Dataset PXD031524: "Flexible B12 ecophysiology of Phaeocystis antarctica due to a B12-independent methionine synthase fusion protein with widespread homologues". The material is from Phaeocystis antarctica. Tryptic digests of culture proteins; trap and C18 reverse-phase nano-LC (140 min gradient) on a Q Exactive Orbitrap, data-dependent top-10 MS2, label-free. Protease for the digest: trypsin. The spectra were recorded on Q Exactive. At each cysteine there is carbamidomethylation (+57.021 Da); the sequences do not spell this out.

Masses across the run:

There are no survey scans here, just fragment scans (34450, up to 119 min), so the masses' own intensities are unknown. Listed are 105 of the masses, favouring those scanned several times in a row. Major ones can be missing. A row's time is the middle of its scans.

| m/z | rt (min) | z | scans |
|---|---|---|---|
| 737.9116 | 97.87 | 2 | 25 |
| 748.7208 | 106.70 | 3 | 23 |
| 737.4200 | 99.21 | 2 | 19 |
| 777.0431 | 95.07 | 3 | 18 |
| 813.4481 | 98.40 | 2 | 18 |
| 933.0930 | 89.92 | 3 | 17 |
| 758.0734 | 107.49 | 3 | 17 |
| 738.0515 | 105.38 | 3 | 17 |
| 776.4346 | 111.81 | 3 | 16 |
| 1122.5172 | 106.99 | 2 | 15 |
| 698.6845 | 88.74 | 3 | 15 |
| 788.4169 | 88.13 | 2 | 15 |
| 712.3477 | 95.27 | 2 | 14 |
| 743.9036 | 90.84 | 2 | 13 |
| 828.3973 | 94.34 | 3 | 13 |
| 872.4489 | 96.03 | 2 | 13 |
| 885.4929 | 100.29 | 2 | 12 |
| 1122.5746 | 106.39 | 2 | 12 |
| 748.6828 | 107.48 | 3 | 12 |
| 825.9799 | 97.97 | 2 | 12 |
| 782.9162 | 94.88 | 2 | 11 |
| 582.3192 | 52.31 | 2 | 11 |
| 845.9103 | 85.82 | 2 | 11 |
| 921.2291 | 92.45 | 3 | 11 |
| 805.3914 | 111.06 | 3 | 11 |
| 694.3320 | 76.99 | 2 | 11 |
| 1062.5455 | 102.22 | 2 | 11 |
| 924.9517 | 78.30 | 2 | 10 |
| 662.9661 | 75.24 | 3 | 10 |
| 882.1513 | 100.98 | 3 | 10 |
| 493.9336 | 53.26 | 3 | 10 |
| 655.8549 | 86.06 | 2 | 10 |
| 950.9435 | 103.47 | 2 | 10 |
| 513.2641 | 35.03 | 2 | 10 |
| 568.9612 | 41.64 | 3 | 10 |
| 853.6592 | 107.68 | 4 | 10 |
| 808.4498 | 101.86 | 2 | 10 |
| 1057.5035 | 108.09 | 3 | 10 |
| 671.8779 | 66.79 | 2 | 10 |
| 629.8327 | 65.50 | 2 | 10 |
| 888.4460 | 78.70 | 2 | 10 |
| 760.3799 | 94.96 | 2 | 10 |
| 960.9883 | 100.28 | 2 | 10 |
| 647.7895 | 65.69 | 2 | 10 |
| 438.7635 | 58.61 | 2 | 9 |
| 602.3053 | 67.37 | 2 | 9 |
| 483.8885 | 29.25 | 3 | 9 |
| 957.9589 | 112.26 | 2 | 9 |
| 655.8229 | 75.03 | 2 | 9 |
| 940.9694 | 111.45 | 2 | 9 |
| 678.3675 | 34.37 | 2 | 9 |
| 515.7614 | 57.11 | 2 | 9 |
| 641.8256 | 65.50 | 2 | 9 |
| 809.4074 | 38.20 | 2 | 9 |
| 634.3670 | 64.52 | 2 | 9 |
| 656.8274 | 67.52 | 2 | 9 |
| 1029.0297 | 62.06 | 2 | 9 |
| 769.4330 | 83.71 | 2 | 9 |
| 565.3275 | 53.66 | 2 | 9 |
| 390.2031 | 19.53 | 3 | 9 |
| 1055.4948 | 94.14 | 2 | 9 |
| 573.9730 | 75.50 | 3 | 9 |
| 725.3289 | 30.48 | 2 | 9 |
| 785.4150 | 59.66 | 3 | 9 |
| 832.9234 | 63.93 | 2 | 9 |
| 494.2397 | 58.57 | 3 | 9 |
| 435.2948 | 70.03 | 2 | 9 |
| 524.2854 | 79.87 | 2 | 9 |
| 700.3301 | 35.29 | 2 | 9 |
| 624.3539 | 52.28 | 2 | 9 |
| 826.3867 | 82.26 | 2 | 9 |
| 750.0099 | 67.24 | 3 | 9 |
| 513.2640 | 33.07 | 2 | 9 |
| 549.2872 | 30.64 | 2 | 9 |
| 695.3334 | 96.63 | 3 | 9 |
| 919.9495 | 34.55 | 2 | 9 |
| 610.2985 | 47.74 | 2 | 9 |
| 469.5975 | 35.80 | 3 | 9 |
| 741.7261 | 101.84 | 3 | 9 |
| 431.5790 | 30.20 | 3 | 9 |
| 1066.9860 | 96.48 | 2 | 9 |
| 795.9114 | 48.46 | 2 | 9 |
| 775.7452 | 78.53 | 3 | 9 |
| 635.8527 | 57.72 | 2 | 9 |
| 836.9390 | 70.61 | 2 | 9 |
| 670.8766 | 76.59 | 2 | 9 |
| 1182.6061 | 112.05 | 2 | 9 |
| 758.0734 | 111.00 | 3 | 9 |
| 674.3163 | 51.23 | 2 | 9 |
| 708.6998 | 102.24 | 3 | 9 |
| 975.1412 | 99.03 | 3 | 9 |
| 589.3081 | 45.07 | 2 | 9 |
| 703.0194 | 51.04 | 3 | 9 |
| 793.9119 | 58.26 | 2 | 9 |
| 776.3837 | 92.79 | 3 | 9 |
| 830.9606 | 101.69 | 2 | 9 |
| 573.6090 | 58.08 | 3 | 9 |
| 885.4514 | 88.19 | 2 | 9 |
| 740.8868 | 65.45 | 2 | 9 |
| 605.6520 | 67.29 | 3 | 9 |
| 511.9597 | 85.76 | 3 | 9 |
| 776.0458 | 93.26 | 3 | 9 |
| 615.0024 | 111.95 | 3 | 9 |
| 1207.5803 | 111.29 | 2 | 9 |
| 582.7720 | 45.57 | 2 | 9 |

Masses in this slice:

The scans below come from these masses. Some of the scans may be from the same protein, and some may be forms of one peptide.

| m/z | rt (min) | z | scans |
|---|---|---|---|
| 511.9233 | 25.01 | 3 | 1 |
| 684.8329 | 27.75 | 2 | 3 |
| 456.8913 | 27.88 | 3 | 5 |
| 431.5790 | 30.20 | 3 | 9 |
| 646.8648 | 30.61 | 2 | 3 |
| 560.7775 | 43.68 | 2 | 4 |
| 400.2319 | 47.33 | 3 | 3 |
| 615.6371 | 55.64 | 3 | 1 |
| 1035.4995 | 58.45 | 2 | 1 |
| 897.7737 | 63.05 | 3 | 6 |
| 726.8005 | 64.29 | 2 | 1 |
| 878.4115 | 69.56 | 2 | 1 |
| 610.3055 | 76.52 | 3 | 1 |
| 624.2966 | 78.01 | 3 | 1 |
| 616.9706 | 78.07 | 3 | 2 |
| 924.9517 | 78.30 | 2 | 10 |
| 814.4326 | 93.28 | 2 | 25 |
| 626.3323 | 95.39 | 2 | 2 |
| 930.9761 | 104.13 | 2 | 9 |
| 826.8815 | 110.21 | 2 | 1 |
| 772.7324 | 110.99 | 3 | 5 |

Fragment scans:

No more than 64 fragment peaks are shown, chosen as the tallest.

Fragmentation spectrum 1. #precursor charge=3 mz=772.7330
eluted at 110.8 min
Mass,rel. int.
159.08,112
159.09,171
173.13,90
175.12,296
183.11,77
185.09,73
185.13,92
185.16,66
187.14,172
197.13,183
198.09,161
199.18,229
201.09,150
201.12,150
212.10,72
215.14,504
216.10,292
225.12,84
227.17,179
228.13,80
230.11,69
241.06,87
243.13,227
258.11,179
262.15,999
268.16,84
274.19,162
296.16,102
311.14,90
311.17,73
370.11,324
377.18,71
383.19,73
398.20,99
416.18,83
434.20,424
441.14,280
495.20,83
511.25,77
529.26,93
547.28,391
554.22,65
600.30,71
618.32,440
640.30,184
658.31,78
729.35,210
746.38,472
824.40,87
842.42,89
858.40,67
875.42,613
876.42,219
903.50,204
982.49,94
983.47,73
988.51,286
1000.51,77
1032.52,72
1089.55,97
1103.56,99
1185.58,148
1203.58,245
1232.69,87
Suggested sequence: ELASQELAASINTLEQAIGDSR 0.90
From: Acetyl-CoA carboxylase (PANT1444_LOCUS14219, A0A7S0EWT1)
What each peak is:
159.08 → internal-AS
173.13 → internal-SI-28
175.12 → y1
183.11 → internal-SI-18
185.13 → internal-LA
198.09 → internal-SQ-18
201.12 → internal-SI
212.10 → internal-AAS-18
215.14 → a2
216.10 → internal-SQ
225.12 → b2-18
228.13 → internal-IN
230.11 → internal-AAS
243.13 → b2
258.11 → internal-QE
262.15 → y2
296.16 → b3-18
377.18 → y3
383.19 → b4-18
416.18 → internal-ASQE
434.20 → y4
511.25 → b5-18
529.26 → b5
547.28 → y5
600.30 → y6-18
618.32 → y6
640.30 → b6-18
658.31 → b6
729.35 → y7-17
746.38 → y7
824.40 → b8-18
842.42 → b8
858.40 → y8-17
875.42 → y8
982.49 → b10-18
983.47 → b10-17
988.51 → y9
1089.55 → y10
1185.58 → y11-18
1203.58 → y11

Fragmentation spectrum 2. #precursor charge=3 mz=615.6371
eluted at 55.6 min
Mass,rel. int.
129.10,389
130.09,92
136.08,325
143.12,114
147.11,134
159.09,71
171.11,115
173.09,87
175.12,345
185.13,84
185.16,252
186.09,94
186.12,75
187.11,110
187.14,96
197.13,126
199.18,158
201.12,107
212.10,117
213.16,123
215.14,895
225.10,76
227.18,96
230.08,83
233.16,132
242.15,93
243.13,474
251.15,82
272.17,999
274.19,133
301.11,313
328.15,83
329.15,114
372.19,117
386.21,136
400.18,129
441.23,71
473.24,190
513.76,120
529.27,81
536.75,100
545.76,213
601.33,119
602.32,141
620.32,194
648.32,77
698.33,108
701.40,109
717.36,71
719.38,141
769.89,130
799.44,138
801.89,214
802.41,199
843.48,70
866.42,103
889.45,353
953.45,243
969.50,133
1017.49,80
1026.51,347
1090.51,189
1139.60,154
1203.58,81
Suggested sequence: LEANDVIHSM(ox)VFSPNR 0.99
From: Guanine nucleotide-binding protein subunit beta-like protein (PANT1444_LOCUS20531, A0A7S0I4M9)
What each peak is:
175.12 → y1
215.14 → a2
243.13 → b2
301.11 → internal-AND
329.15 → internal-NDV
386.21 → y3
400.18 → internal-ANDV
473.24 → y4
536.75 → y9-18^2
545.76 → y9^2
620.32 → y5
719.38 → y6
769.89 → y14-64^2
801.89 → y14^2
866.42 → y7
889.45 → y8-64
953.45 → y8
1026.51 → y9-64
1090.51 → y9
1139.60 → y10-64
1203.58 → y10

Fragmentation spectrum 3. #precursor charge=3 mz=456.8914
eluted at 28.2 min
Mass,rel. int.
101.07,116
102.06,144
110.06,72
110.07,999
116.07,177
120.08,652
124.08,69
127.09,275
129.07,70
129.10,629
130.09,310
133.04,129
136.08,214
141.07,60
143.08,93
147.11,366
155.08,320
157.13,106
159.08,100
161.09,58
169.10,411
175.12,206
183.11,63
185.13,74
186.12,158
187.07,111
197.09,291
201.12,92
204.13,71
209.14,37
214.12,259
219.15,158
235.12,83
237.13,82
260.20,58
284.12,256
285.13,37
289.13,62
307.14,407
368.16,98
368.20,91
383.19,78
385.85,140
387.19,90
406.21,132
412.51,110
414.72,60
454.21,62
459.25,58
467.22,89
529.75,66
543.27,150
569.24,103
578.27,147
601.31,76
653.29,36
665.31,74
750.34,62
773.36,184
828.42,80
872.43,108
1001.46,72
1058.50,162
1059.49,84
Suggested sequence: VNPGEVTEHVCK 0.99
From: Small ribosomal subunit protein uS15 N-terminal domain-containing protein (PANT1444_LOCUS15265, A0A7S0HSF7)
What each peak is:
102.06 → E immonium
110.07 → H immonium
129.10 → y1-18
130.09 → y1-17
133.04 → C(cam) immonium
147.11 → y1
186.12 → a2
197.09 → b2-17
214.12 → b2
284.12 → internal-PGE
289.13 → y2-18
307.14 → y2
368.16 → internal-TEH
383.19 → internal-PGEV
385.85 → y10^3
387.19 → y6^2
406.21 → y3
467.22 → internal-VTEH
529.75 → y9^2
543.27 → y4
578.27 → y10^2
773.36 → y6
872.43 → y7
1001.46 → y8
1058.50 → y9

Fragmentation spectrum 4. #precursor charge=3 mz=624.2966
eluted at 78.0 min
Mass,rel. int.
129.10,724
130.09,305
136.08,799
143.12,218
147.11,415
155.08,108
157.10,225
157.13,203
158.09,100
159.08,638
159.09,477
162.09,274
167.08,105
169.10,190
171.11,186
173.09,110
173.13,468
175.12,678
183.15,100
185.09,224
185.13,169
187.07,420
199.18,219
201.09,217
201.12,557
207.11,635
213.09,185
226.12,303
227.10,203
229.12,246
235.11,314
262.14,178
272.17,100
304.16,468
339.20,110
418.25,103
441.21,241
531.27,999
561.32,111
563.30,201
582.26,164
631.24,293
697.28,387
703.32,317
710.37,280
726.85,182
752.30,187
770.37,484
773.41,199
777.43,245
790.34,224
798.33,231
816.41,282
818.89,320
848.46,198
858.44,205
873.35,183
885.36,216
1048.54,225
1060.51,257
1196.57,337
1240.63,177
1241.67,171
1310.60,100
Suggested sequence: unidentified

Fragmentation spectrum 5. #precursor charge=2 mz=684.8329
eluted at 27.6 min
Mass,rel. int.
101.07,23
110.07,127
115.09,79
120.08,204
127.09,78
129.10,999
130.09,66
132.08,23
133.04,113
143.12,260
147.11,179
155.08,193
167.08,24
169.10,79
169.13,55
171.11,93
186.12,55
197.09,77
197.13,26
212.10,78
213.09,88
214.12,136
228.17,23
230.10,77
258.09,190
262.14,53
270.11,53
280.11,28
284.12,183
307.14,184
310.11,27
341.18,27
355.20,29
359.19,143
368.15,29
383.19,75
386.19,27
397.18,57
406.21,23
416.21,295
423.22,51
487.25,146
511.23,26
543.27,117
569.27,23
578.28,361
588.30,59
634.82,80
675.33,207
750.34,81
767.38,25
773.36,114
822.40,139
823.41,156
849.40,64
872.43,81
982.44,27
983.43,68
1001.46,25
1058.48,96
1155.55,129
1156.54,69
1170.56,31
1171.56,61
The same neutral mass as scan 3, in a different charge state. Recurring here: that scan's b2, y1, y2, y3, y4, y6, y7 and y10^2.
Suggested sequence: VNPGEVTEHVCK 0.99
From: Small ribosomal subunit protein uS15 N-terminal domain-containing protein (PANT1444_LOCUS15265, A0A7S0HSF7)
What each peak is:
110.07 → H immonium
129.10 → y1-18
130.09 → y1-17
133.04 → C(cam) immonium
147.11 → y1
186.12 → a2
197.09 → b2-17
214.12 → b2
284.12 → internal-PGE
307.14 → y2
383.19 → internal-PGEV
406.21 → y3
543.27 → y4
569.27 → y10-18^2
578.28 → y10^2
773.36 → y6
872.43 → y7
1155.55 → y10

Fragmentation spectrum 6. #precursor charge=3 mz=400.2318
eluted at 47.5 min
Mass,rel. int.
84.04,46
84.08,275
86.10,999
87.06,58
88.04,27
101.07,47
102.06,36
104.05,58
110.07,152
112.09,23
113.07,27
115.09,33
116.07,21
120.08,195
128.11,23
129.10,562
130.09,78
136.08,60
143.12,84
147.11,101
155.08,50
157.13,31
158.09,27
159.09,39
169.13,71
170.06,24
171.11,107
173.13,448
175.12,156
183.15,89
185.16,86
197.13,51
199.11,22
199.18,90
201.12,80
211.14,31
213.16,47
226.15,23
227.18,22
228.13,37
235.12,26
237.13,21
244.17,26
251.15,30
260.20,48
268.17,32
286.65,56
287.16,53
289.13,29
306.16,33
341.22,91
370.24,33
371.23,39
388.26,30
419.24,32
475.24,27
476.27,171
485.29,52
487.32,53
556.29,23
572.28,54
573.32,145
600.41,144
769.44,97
Suggested sequence: LGMKPVPGIMR 0.99
From: NAC-A/B domain-containing protein (PANT1444_LOCUS22103, A0A7S0I6J4)
What each peak is:
84.08 → K-17 immonium
86.10 → L/I immonium
104.05 → M immonium
112.09 → R-17 immonium
143.12 → a2
158.09 → y1-17
171.11 → b2
175.12 → y1
268.17 → internal-PGI
287.16 → y5^2
289.13 → y2-17
306.16 → y2
419.24 → y3
476.27 → y4
556.29 → y5-17
573.32 → y5
769.44 → y7

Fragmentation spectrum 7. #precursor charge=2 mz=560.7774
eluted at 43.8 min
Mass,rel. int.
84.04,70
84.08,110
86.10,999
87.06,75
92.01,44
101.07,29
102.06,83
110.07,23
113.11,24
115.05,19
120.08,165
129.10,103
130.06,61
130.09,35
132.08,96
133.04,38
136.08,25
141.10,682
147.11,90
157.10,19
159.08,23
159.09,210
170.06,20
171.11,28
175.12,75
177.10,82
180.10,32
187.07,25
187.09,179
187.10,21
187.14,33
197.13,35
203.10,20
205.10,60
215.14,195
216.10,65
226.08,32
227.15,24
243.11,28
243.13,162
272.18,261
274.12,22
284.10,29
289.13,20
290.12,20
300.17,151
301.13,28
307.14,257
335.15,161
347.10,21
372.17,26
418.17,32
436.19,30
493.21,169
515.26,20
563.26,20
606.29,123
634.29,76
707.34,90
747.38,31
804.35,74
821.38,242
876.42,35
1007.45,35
Suggested sequence: LWNTLGECK 0.99
From: Guanine nucleotide-binding protein subunit beta-like protein (PANT1444_LOCUS20531, A0A7S0I4M9)
What each peak is:
84.04 → E-18 immonium
84.08 → K-17 immonium
86.10 → L/I immonium
87.06 → N immonium
102.06 → E immonium
129.10 → y1-18
130.09 → y1-17
133.04 → C(cam) immonium
147.11 → y1
159.09 → W immonium
171.11 → internal-LG
187.07 → internal-GE
187.14 → internal-TL-28
197.13 → internal-TL-18
215.14 → internal-TL
216.10 → internal-NT
272.18 → a2
289.13 → y2-18
290.12 → y2-17
300.17 → b2
301.13 → internal-WN
307.14 → y2
347.10 → internal-GEC
418.17 → y3-18
436.19 → y3
493.21 → y4
515.26 → b4
606.29 → y5
707.34 → y6
804.35 → y7-17
821.38 → y7
1007.45 → y8

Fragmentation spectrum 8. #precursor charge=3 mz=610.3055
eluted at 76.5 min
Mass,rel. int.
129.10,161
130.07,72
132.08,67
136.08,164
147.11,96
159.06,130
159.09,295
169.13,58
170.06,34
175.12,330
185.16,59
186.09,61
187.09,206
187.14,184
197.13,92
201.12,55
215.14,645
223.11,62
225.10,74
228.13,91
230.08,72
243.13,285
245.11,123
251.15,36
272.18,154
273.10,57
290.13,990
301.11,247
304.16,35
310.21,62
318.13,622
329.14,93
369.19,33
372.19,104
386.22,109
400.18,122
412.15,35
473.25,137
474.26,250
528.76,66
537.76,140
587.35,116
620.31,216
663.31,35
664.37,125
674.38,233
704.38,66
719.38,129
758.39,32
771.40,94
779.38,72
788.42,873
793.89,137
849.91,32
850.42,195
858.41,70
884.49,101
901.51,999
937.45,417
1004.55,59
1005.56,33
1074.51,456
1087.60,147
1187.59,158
Compared with scan 2, this peptide measures about 15.99 Da lighter. Recurring here: scan 2's b2, y1, y3, y4, y5 and y6. Shifted by that mass, divided by the ion's charge: scan 2's y7 to 850.42, y8 to 937.45, y9 to 1074.51, y9^2 to 537.76, y10 to 1187.59.
Suggested sequence: LEANDVIHSMVFSPNR 0.99
From: Guanine nucleotide-binding protein subunit beta-like protein (PANT1444_LOCUS20531, A0A7S0I4M9)
What each peak is:
175.12 → y1
215.14 → a2
243.13 → b2
301.11 → internal-AND
329.14 → internal-NDV
369.19 → y3-17
386.22 → y3
400.18 → internal-ANDV
473.25 → y4
528.76 → y9-18^2
537.76 → y9^2
620.31 → y5
719.38 → y6
793.89 → y14^2
849.91 → y15-17^2
850.42 → y7
858.41 → y15^2
937.45 → y8
1074.51 → y9
1187.59 → y10

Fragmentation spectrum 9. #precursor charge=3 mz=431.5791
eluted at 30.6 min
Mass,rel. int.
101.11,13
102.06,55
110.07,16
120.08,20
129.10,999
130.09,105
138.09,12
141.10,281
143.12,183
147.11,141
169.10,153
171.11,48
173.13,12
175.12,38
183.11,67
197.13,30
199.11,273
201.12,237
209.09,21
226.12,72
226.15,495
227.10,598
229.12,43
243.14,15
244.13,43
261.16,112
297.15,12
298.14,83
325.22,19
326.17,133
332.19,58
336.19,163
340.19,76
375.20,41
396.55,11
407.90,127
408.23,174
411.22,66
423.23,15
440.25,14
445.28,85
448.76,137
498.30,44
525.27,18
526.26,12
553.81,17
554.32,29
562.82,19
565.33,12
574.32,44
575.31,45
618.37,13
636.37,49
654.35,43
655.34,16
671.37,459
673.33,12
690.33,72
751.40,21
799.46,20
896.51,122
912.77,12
Suggested sequence: APEVPKPELANK 0.99
From: NAC-A/B domain-containing protein (PANT1444_LOCUS22103, A0A7S0I6J4)
What each peak is:
101.11 → K immonium
102.06 → E immonium
129.10 → y1-18
130.09 → y1-17
141.10 → a2
147.11 → y1
169.10 → b2
243.14 → y2-18
244.13 → y2-17
261.16 → y2
298.14 → b3
325.22 → internal-VPK
326.17 → internal-PEV
332.19 → y3
336.19 → y6^2
340.19 → internal-PEL
407.90 → y11^3
408.23 → y11^3 13C
411.22 → internal-PELA
423.23 → internal-PEVP
440.25 → y8-17^2
445.28 → y4
448.76 → y8^2
498.30 → y9^2
525.27 → internal-PELAN
553.81 → y10-18^2
562.82 → y10^2
565.33 → internal-PKPEL
574.32 → y5
654.35 → y6-17
671.37 → y6
799.46 → y7
896.51 → y8

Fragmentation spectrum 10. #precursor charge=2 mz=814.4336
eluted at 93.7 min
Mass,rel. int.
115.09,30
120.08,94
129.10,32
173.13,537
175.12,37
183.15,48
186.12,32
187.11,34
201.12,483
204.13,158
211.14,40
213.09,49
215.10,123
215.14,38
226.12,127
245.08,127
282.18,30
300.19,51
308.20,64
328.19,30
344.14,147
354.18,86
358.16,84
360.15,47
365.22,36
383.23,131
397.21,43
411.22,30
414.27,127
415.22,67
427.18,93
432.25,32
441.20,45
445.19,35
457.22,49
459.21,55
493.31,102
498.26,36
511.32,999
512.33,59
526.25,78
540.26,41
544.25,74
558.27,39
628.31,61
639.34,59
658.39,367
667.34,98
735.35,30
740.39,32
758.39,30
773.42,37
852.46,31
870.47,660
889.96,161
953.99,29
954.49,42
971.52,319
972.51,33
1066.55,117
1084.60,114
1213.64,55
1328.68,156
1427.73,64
Suggested sequence: SIVDELTPDFPPIGK 0.99
From: Guanine nucleotide-binding protein subunit beta-like protein (PANT1444_LOCUS20531, A0A7S0I4M9)
What each peak is:
120.08 → F immonium
129.10 → y1-18
173.13 → a2
183.15 → internal-PI-28
186.12 → y2-18
187.11 → y2-17
201.12 → b2
204.13 → y2
211.14 → internal-PI
213.09 → internal-PD
215.10 → internal-VD
215.14 → internal-LT
245.08 → internal-DE
282.18 → b3-18
300.19 → b3
308.20 → internal-PPI
328.19 → internal-IVD
344.14 → internal-VDE
358.16 → internal-DEL
360.15 → internal-PDF
365.22 → internal-PPIG
397.21 → b4-18
414.27 → y4
415.22 → b4
459.21 → internal-DELT
511.32 → y5
526.25 → b5-18
544.25 → b5
658.39 → y6
667.34 → internal-PDFPPI
740.39 → b7-18
758.39 → b7
773.42 → y7
852.46 → y8-18
870.47 → y8
954.49 → y9-17
971.52 → y9
1084.60 → y10
1213.64 → y11
1328.68 → y12
1427.73 → y13

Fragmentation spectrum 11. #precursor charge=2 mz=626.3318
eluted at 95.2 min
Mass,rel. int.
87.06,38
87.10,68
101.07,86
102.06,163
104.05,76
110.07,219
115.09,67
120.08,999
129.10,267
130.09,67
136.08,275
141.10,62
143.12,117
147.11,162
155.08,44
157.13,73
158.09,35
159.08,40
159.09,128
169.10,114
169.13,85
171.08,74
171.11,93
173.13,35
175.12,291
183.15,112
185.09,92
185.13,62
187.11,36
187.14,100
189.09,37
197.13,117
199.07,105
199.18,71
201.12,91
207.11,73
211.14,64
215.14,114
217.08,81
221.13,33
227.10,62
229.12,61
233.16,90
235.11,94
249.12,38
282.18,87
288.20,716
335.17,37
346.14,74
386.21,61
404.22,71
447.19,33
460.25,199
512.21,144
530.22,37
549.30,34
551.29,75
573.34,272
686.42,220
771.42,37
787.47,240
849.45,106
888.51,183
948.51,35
Suggested sequence: ESFTTLLGDLR 0.99
From: cGMP-dependent protein kinase (PANT1444_LOCUS9775, A0A7S0EK06)
What each peak is:
102.06 → a1
120.08 → F immonium
143.12 → internal-LG-28
158.09 → y1-17
171.11 → internal-LG
175.12 → y1
187.14 → internal-TL-28
189.09 → a2
197.13 → internal-TL-18
199.07 → b2-18
201.12 → internal-DL-28
207.11 → internal-SF-28
215.14 → internal-TL
217.08 → b2
221.13 → internal-FT-28
229.12 → internal-DL
235.11 → internal-SF
249.12 → internal-FT
288.20 → y2
346.14 → b3-18
447.19 → b4-18
460.25 → y4
573.34 → y5
686.42 → y6
787.47 → y7
888.51 → y8

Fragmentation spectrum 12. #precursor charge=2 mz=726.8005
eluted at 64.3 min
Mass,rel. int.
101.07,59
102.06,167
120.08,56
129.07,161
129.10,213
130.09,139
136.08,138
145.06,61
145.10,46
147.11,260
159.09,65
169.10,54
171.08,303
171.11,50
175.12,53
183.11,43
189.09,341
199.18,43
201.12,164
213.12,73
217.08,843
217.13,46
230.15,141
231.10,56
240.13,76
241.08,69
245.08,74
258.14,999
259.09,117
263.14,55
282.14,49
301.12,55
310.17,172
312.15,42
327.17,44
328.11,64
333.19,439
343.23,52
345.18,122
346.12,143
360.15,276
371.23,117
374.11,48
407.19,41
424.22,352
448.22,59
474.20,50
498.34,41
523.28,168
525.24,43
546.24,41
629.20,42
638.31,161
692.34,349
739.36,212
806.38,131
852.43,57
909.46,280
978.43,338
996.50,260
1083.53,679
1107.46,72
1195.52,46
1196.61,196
Suggested sequence: TDEEGDNPFDWK 0.99
From: Thioredoxin domain-containing protein (PANT1444_LOCUS19807, A0A7S0NEU8)
What each peak is:
102.06 → E immonium
120.08 → F immonium
129.10 → y1-18
130.09 → y1-17
147.11 → y1
159.09 → W immonium
189.09 → a2
217.08 → b2
328.11 → b3-18
333.19 → y2
346.12 → b3
360.15 → internal-PFD
448.22 → y3
474.20 → internal-DNPF
629.20 → b6-18
692.34 → y5
806.38 → y6
978.43 → y8
1107.46 → y9
Likely also present: SGLLSSGLTDVNYK (2+, m/z 727.38): b2 145.06, b3 258.14, y2 310.17, b4 371.23, y3 424.22, y4 523.28, y5 638.31, y6 739.36, y8 909.46, y9 996.50, y10 1083.53, y11 1196.61

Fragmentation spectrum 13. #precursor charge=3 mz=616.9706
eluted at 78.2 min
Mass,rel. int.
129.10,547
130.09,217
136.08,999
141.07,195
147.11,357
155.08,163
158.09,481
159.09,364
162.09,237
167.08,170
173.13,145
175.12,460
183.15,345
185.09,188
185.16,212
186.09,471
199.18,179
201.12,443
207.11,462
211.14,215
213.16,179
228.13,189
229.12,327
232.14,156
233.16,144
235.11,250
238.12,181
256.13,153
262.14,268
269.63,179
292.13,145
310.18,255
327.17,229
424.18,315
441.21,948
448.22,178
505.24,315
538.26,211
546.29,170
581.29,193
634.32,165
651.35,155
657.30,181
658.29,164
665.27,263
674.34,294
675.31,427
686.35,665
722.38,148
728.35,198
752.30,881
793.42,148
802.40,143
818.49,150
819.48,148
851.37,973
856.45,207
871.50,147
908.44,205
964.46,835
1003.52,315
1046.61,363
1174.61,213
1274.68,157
Suggested sequence: FSPSAANPLIVSCGWDK 0.99
From: Guanine nucleotide-binding protein subunit beta-like protein (PANT1444_LOCUS20531, A0A7S0I4M9)
What each peak is:
129.10 → y1-18
130.09 → y1-17
147.11 → y1
159.09 → W immonium
207.11 → a2
235.11 → b2
238.12 → internal-PSA-18
256.13 → internal-PSA
262.14 → y2
327.17 → internal-PSAA
441.21 → internal-PSAAN
448.22 → y3
505.24 → y4
538.26 → internal-PSAANP
657.30 → b7-18
658.29 → b7-17
665.27 → y5
675.31 → b7
752.30 → y6
851.37 → y7
964.46 → y8
1174.61 → y10

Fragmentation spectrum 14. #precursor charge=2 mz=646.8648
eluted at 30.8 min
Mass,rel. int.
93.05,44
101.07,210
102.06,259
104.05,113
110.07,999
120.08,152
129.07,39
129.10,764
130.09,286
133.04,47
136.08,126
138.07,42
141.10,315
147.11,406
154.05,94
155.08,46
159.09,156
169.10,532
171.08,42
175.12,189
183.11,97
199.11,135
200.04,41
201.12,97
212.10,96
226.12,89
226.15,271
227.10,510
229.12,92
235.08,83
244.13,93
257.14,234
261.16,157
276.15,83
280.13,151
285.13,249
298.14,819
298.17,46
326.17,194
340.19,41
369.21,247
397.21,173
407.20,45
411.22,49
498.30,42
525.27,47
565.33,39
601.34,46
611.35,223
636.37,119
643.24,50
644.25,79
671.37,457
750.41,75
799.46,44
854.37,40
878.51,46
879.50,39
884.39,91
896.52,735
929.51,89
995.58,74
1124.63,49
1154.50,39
Same neutral mass as scan 9, at another charge and at about the same time. Shared peaks include that scan's b2, b3, y1, y2, y6, y8 and y9^2.
Suggested sequence: APEVPKPELANK 0.99
From: NAC-A/B domain-containing protein (PANT1444_LOCUS22103, A0A7S0I6J4)
What each peak is:
102.06 → E immonium
129.10 → y1-18
130.09 → y1-17
141.10 → a2
147.11 → y1
169.10 → b2
199.11 → internal-PE-28
201.12 → internal-EV-28
226.15 → internal-PK
227.10 → internal-PE
229.12 → internal-EV
244.13 → y2-17
261.16 → y2
280.13 → b3-18
298.14 → b3
326.17 → internal-PEV
340.19 → internal-PEL
369.21 → a4
397.21 → b4
411.22 → internal-PELA
498.30 → y9^2
525.27 → internal-PELAN
565.33 → internal-PKPEL
611.35 → y11^2
636.37 → internal-PKPELA
671.37 → y6
878.51 → y8-18
879.50 → y8-17
896.52 → y8
995.58 → y9
1124.63 → y10

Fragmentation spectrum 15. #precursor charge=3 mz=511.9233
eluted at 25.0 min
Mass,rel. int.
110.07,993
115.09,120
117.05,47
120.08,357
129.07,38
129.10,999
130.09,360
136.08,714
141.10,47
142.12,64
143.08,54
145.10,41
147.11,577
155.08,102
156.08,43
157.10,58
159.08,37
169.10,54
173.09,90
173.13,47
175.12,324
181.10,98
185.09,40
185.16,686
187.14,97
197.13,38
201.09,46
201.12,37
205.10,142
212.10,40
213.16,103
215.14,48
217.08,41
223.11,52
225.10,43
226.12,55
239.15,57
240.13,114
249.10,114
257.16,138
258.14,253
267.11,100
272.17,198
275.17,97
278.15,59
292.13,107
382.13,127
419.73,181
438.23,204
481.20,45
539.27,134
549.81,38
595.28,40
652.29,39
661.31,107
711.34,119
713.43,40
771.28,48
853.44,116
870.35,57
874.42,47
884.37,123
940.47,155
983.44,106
Suggested sequence: IVDEHSTSNIYQK 0.99
From: Acetyl-CoA carboxylase (PANT1444_LOCUS14219, A0A7S0EWT1)
What each peak is:
110.07 → H immonium
129.10 → y1-18
130.09 → y1-17
136.08 → Y immonium
147.11 → y1
185.16 → a2
213.16 → b2
225.10 → internal-HS
249.10 → internal-EH-18
257.16 → y2-18
258.14 → y2-17
267.11 → internal-EH
275.17 → y2
292.13 → internal-YQ
382.13 → internal-DEH
438.23 → y3
481.20 → internal-VDEH
539.27 → y9^2
595.28 → y10-17^2
652.29 → y11-18^2
661.31 → y11^2
853.44 → y7
940.47 → y8
983.44 → b9

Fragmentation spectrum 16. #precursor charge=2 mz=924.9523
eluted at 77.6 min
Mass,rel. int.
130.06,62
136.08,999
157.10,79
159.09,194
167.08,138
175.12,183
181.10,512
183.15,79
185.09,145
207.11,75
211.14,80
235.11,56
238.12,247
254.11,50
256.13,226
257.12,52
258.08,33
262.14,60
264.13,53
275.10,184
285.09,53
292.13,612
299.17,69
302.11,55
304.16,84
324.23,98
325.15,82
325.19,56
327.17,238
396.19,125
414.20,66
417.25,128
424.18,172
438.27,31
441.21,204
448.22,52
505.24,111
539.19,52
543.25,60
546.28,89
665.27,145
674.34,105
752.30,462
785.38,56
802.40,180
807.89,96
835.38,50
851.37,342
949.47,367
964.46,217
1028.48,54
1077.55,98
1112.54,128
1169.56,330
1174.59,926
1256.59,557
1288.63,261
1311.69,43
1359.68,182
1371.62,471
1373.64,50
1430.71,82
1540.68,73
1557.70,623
Same neutral mass as scan 13, at another charge. Shared peaks include scan 13's y2, y3, y4, y5, y6, y7, y8 and y10.
Suggested sequence: FSPSAANPLIVSCGWDK 0.99
From: Guanine nucleotide-binding protein subunit beta-like protein (PANT1444_LOCUS20531, A0A7S0I4M9)
What each peak is:
159.09 → W immonium
207.11 → a2
235.11 → b2
238.12 → internal-PSA-18
256.13 → internal-PSA
257.12 → internal-AAN
262.14 → y2
304.16 → a3
324.23 → internal-PLI
325.19 → internal-NPL
327.17 → internal-PSAA
438.27 → internal-NPLI
441.21 → internal-PSAAN
448.22 → y3
505.24 → y4
543.25 → b6-18
665.27 → y5
752.30 → y6
807.89 → y15^2
851.37 → y7
964.46 → y8
1077.55 → y9
1174.59 → y10
1288.63 → y11
1359.68 → y12
1430.71 → y13
Likely also present: YQWDSGYFQQEIER (2+, m/z 924.91): y1 175.12, b2 292.13, y3 417.25, y5 674.34, y6 802.40, y7 949.47, y8 1112.54, y9 1169.56, y10 1256.59, y11 1371.62, y12 1557.70

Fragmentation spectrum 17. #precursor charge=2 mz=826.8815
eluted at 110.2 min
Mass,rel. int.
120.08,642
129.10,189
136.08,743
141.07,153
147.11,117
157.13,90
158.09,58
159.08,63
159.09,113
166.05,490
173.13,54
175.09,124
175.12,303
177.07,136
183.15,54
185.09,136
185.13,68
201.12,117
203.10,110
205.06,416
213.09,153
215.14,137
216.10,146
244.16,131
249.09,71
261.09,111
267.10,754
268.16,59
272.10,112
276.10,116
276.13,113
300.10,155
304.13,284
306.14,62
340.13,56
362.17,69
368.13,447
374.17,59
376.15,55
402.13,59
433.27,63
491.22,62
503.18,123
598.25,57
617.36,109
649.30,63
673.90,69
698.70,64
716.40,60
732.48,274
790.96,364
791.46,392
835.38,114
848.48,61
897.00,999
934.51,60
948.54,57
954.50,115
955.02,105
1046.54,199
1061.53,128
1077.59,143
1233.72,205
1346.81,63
Suggested sequence: TNDGDIVNAIMELTM(ox) 0.90
From: NAC-A/B domain-containing protein (PANT1444_LOCUS22103, A0A7S0I6J4)
What each peak is:
166.05 → y1
203.10 → y2-64
216.10 → b2
249.09 → y2-18
267.10 → y2
362.17 → y3-18
491.22 → y4-18
503.18 → b5
598.25 → b6-18

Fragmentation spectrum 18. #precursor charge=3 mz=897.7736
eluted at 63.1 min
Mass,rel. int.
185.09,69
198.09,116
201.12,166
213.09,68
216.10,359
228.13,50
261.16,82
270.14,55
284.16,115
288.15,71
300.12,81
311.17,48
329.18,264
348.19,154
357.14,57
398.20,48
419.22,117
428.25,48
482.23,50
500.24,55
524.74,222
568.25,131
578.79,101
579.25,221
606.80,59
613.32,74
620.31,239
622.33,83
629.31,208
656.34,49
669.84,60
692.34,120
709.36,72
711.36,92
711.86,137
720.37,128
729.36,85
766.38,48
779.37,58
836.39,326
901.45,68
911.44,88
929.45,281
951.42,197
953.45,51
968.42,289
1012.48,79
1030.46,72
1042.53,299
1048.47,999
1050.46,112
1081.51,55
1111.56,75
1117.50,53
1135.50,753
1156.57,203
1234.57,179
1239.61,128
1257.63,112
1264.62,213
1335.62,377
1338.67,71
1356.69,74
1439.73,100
Suggested sequence: TNLVGHSGYLNTVTVSPDGSLCASGGK 0.99
From: Guanine nucleotide-binding protein subunit beta-like protein (PANT1444_LOCUS20531, A0A7S0I4M9)
What each peak is:
185.09 → internal-SP
198.09 → b2-18
201.12 → internal-TV
213.09 → internal-PD
216.10 → b2
228.13 → internal-NL
261.16 → y3
270.14 → internal-TVS-18
284.16 → internal-VSP
288.15 → internal-TVS
300.12 → internal-SPD
311.17 → b3-18
329.18 → b3
348.19 → y4
357.14 → internal-SPDG
419.22 → y5
428.25 → b4
524.74 → y11^2
568.25 → y12^2
578.79 → b11^2
579.25 → y6
620.31 → b12-18^2
622.33 → b6
629.31 → b12^2
669.84 → b13-18^2
692.34 → y7
709.36 → b7
720.37 → b14-18^2
729.36 → b14^2
766.38 → b8
779.37 → y8
836.39 → y9
901.45 → a9
911.44 → b9-18
929.45 → b9
951.42 → y10
1030.46 → y11-18
1042.53 → b10
1048.47 → y11
1117.50 → y12-18
1135.50 → y12
1156.57 → b11
1234.57 → y13
1239.61 → b12-18
1257.63 → b12
1335.62 → y14
1338.67 → b13-18
1356.69 → b13
1439.73 → b14-18

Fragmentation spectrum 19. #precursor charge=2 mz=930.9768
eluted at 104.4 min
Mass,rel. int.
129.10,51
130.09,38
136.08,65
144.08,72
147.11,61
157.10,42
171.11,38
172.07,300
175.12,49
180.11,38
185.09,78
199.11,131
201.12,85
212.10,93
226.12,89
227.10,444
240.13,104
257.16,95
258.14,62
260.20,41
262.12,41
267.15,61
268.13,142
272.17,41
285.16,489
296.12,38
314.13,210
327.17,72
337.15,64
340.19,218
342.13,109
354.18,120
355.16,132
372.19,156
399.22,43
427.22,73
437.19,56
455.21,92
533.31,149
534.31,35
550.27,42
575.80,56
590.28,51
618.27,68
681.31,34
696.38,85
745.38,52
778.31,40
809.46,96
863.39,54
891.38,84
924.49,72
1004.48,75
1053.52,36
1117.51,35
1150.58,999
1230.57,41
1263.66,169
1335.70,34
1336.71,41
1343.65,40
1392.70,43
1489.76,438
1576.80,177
Suggested sequence: NGLSPELPEDLYCLIK 0.99
From: Small ribosomal subunit protein uS15 N-terminal domain-containing protein (PANT1444_LOCUS15265, A0A7S0HSF7)
What each peak is:
129.10 → y1-18
130.09 → y1-17
136.08 → Y immonium
144.08 → a2
147.11 → y1
157.10 → internal-SP-28
171.11 → internal-GL
172.07 → b2
185.09 → internal-SP
199.11 → internal-PE-28
201.12 → internal-LS
227.10 → internal-PE
240.13 → internal-GLS-18
257.16 → a3
258.14 → internal-GLS
260.20 → y2
267.15 → b3-18
268.13 → b3-17
285.16 → b3
296.12 → internal-SPE-18
314.13 → internal-SPE
340.19 → internal-PEL
342.13 → internal-PED
354.18 → b4-18
355.16 → b4-17
372.19 → b4
427.22 → internal-LSPE
437.19 → internal-LYC
455.21 → internal-LPED
533.31 → y4
550.27 → internal-LYCL
575.80 → y9^2
681.31 → internal-PELPED
696.38 → y5
745.38 → y12^2
778.31 → internal-PEDLYC
809.46 → y6
924.49 → y7
1053.52 → y8
1150.58 → y9
1263.66 → y10
1392.70 → y11
1489.76 → y12
1576.80 → y13

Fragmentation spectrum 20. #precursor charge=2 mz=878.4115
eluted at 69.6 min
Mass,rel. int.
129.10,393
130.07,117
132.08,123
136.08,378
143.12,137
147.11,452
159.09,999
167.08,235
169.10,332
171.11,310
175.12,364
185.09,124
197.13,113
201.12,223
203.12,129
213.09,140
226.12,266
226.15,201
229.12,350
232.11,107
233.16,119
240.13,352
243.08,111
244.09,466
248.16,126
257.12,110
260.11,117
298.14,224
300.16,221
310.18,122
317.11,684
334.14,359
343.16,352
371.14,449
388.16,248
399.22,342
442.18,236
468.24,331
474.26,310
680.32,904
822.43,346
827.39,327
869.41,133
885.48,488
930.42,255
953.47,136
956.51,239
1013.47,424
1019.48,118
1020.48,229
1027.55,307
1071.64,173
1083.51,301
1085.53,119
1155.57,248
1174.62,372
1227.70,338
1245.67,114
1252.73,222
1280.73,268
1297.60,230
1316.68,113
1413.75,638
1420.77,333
Suggested sequence: QMQAGQVWFPDSAYK 0.99
From: Acetyl-CoA carboxylase (PANT1444_LOCUS14219, A0A7S0EWT1)
What each peak is:
129.10 → y1-18
136.08 → Y immonium
147.11 → y1
159.09 → W immonium
232.11 → a2
243.08 → b2-17
257.12 → internal-QAG
260.11 → b2
310.18 → y2
371.14 → b3-17
388.16 → b3
442.18 → b4-17
468.24 → y4
680.32 → y6
827.39 → y7
869.41 → precursor-18^2
1013.47 → y8

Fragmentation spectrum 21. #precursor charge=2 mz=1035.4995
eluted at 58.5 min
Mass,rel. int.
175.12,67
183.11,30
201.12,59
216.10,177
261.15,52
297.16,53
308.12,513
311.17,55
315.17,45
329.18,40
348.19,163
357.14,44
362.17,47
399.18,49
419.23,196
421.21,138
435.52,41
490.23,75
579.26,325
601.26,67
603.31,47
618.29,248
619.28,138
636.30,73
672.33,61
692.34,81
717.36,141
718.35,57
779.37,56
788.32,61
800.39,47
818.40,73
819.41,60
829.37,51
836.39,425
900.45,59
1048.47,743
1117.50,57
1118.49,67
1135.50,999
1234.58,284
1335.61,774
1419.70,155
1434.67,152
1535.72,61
Compared with scan 18, this peptide measures about 621.31 Da lighter. Recurring here: that scan's y5, y6, y7, y8, y9, y11, y12 and y14. Moved by the same mass: that scan's b9 to 308.12 (b3 here), b10 to 421.21 (b4 here).
Suggested sequence: SGYLNTVTVSPDGSLCASGGK 0.99
From: Guanine nucleotide-binding protein subunit beta-like protein (PANT1444_LOCUS20531, A0A7S0I4M9)
What each peak is:
183.11 → internal-TV-18
201.12 → internal-TV
216.10 → internal-NT
261.15 → y3
297.16 → internal-NTV-18
308.12 → b3
311.17 → internal-LNT-18
315.17 → internal-NTV
329.18 → internal-LNT
348.19 → y4
357.14 → internal-SPDG
399.18 → internal-VSPD
419.23 → y5
421.21 → b4
579.26 → y6
618.29 → b6-18
619.28 → b6-17
636.30 → b6
692.34 → y7
717.36 → b7-18
718.35 → b7-17
779.37 → y8
818.40 → b8-18
836.39 → y9
1048.47 → y11
1117.50 → y12-18
1118.49 → y12-17
1135.50 → y12
1234.58 → b12
1335.61 → y14
1434.67 → y15
1535.72 → y16

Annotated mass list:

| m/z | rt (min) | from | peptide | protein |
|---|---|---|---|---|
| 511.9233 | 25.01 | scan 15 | IVDEHSTSNIYQK | Acetyl-CoA carboxylase (A0A7S0EWT1) |
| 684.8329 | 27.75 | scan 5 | VNPGEVTEHVCK | Small ribosomal subunit protein uS15 N-terminal domain-containing protein (A0A7S0HSF7) |
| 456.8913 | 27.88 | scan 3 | VNPGEVTEHVCK | Small ribosomal subunit protein uS15 N-terminal domain-containing protein (A0A7S0HSF7) |
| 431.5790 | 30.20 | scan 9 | APEVPKPELANK | NAC-A/B domain-containing protein (A0A7S0I6J4) |
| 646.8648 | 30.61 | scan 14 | APEVPKPELANK | NAC-A/B domain-containing protein (A0A7S0I6J4) |
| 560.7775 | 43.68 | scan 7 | LWNTLGECK | Guanine nucleotide-binding protein subunit beta-like protein (A0A7S0I4M9) |
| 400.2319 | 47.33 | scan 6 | LGMKPVPGIMR | NAC-A/B domain-containing protein (A0A7S0I6J4) |
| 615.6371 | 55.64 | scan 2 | LEANDVIHSM(ox)VFSPNR | Guanine nucleotide-binding protein subunit beta-like protein (A0A7S0I4M9) |
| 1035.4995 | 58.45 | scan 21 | SGYLNTVTVSPDGSLCASGGK | Guanine nucleotide-binding protein subunit beta-like protein (A0A7S0I4M9) |
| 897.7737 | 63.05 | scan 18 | TNLVGHSGYLNTVTVSPDGSLCASGGK | Guanine nucleotide-binding protein subunit beta-like protein (A0A7S0I4M9) |
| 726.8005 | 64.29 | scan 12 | TDEEGDNPFDWK | Thioredoxin domain-containing protein (A0A7S0NEU8) |
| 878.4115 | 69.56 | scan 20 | QMQAGQVWFPDSAYK | Acetyl-CoA carboxylase (A0A7S0EWT1) |
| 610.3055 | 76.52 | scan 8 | LEANDVIHSMVFSPNR | Guanine nucleotide-binding protein subunit beta-like protein (A0A7S0I4M9) |
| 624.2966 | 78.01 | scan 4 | unknown | - |
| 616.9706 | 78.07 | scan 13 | FSPSAANPLIVSCGWDK | Guanine nucleotide-binding protein subunit beta-like protein (A0A7S0I4M9) |
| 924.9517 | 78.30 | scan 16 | FSPSAANPLIVSCGWDK | Guanine nucleotide-binding protein subunit beta-like protein (A0A7S0I4M9) |
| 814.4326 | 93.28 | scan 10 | SIVDELTPDFPPIGK | Guanine nucleotide-binding protein subunit beta-like protein (A0A7S0I4M9) |
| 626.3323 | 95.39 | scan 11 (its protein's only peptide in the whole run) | ESFTTLLGDLR | cGMP-dependent protein kinase (A0A7S0EK06) (rests on one peptide) |
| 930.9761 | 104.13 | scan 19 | NGLSPELPEDLYCLIK | Small ribosomal subunit protein uS15 N-terminal domain-containing protein (A0A7S0HSF7) |
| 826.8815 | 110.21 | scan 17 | TNDGDIVNAIMELTM(ox) | NAC-A/B domain-containing protein (A0A7S0I6J4) |
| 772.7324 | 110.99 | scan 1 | ELASQELAASINTLEQAIGDSR | Acetyl-CoA carboxylase (A0A7S0EWT1) |

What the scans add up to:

- Scans 1, 15 and 20: 3 peptides of Acetyl-CoA carboxylase (PANT1444_LOCUS14219, A0A7S0EWT1). These scans cover residues 355-367, 481-502 and 1067-1081 of its 1322 residues.
- Scans 2, 7, 8, 10, 13, 16, 18 and 21: 6 peptides of Guanine nucleotide-binding protein subunit beta-like protein (PANT1444_LOCUS20531, A0A7S0I4M9). These scans cover residues 148-156, 173-189, 203-229, 247-262 and 282-296 of its 334 residues.
- Scans 3, 5 and 19: 2 peptides of Small ribosomal subunit protein uS15 N-terminal domain-containing protein (PANT1444_LOCUS15265, A0A7S0HSF7). These scans cover residues 28-39 and 78-93 of its 151 residues.
- Scans 6, 9, 14 and 17: 3 peptides of NAC-A/B domain-containing protein (PANT1444_LOCUS22103, A0A7S0I6J4). These scans cover residues 58-68, 120-131 and 176-190 of its 190 residues.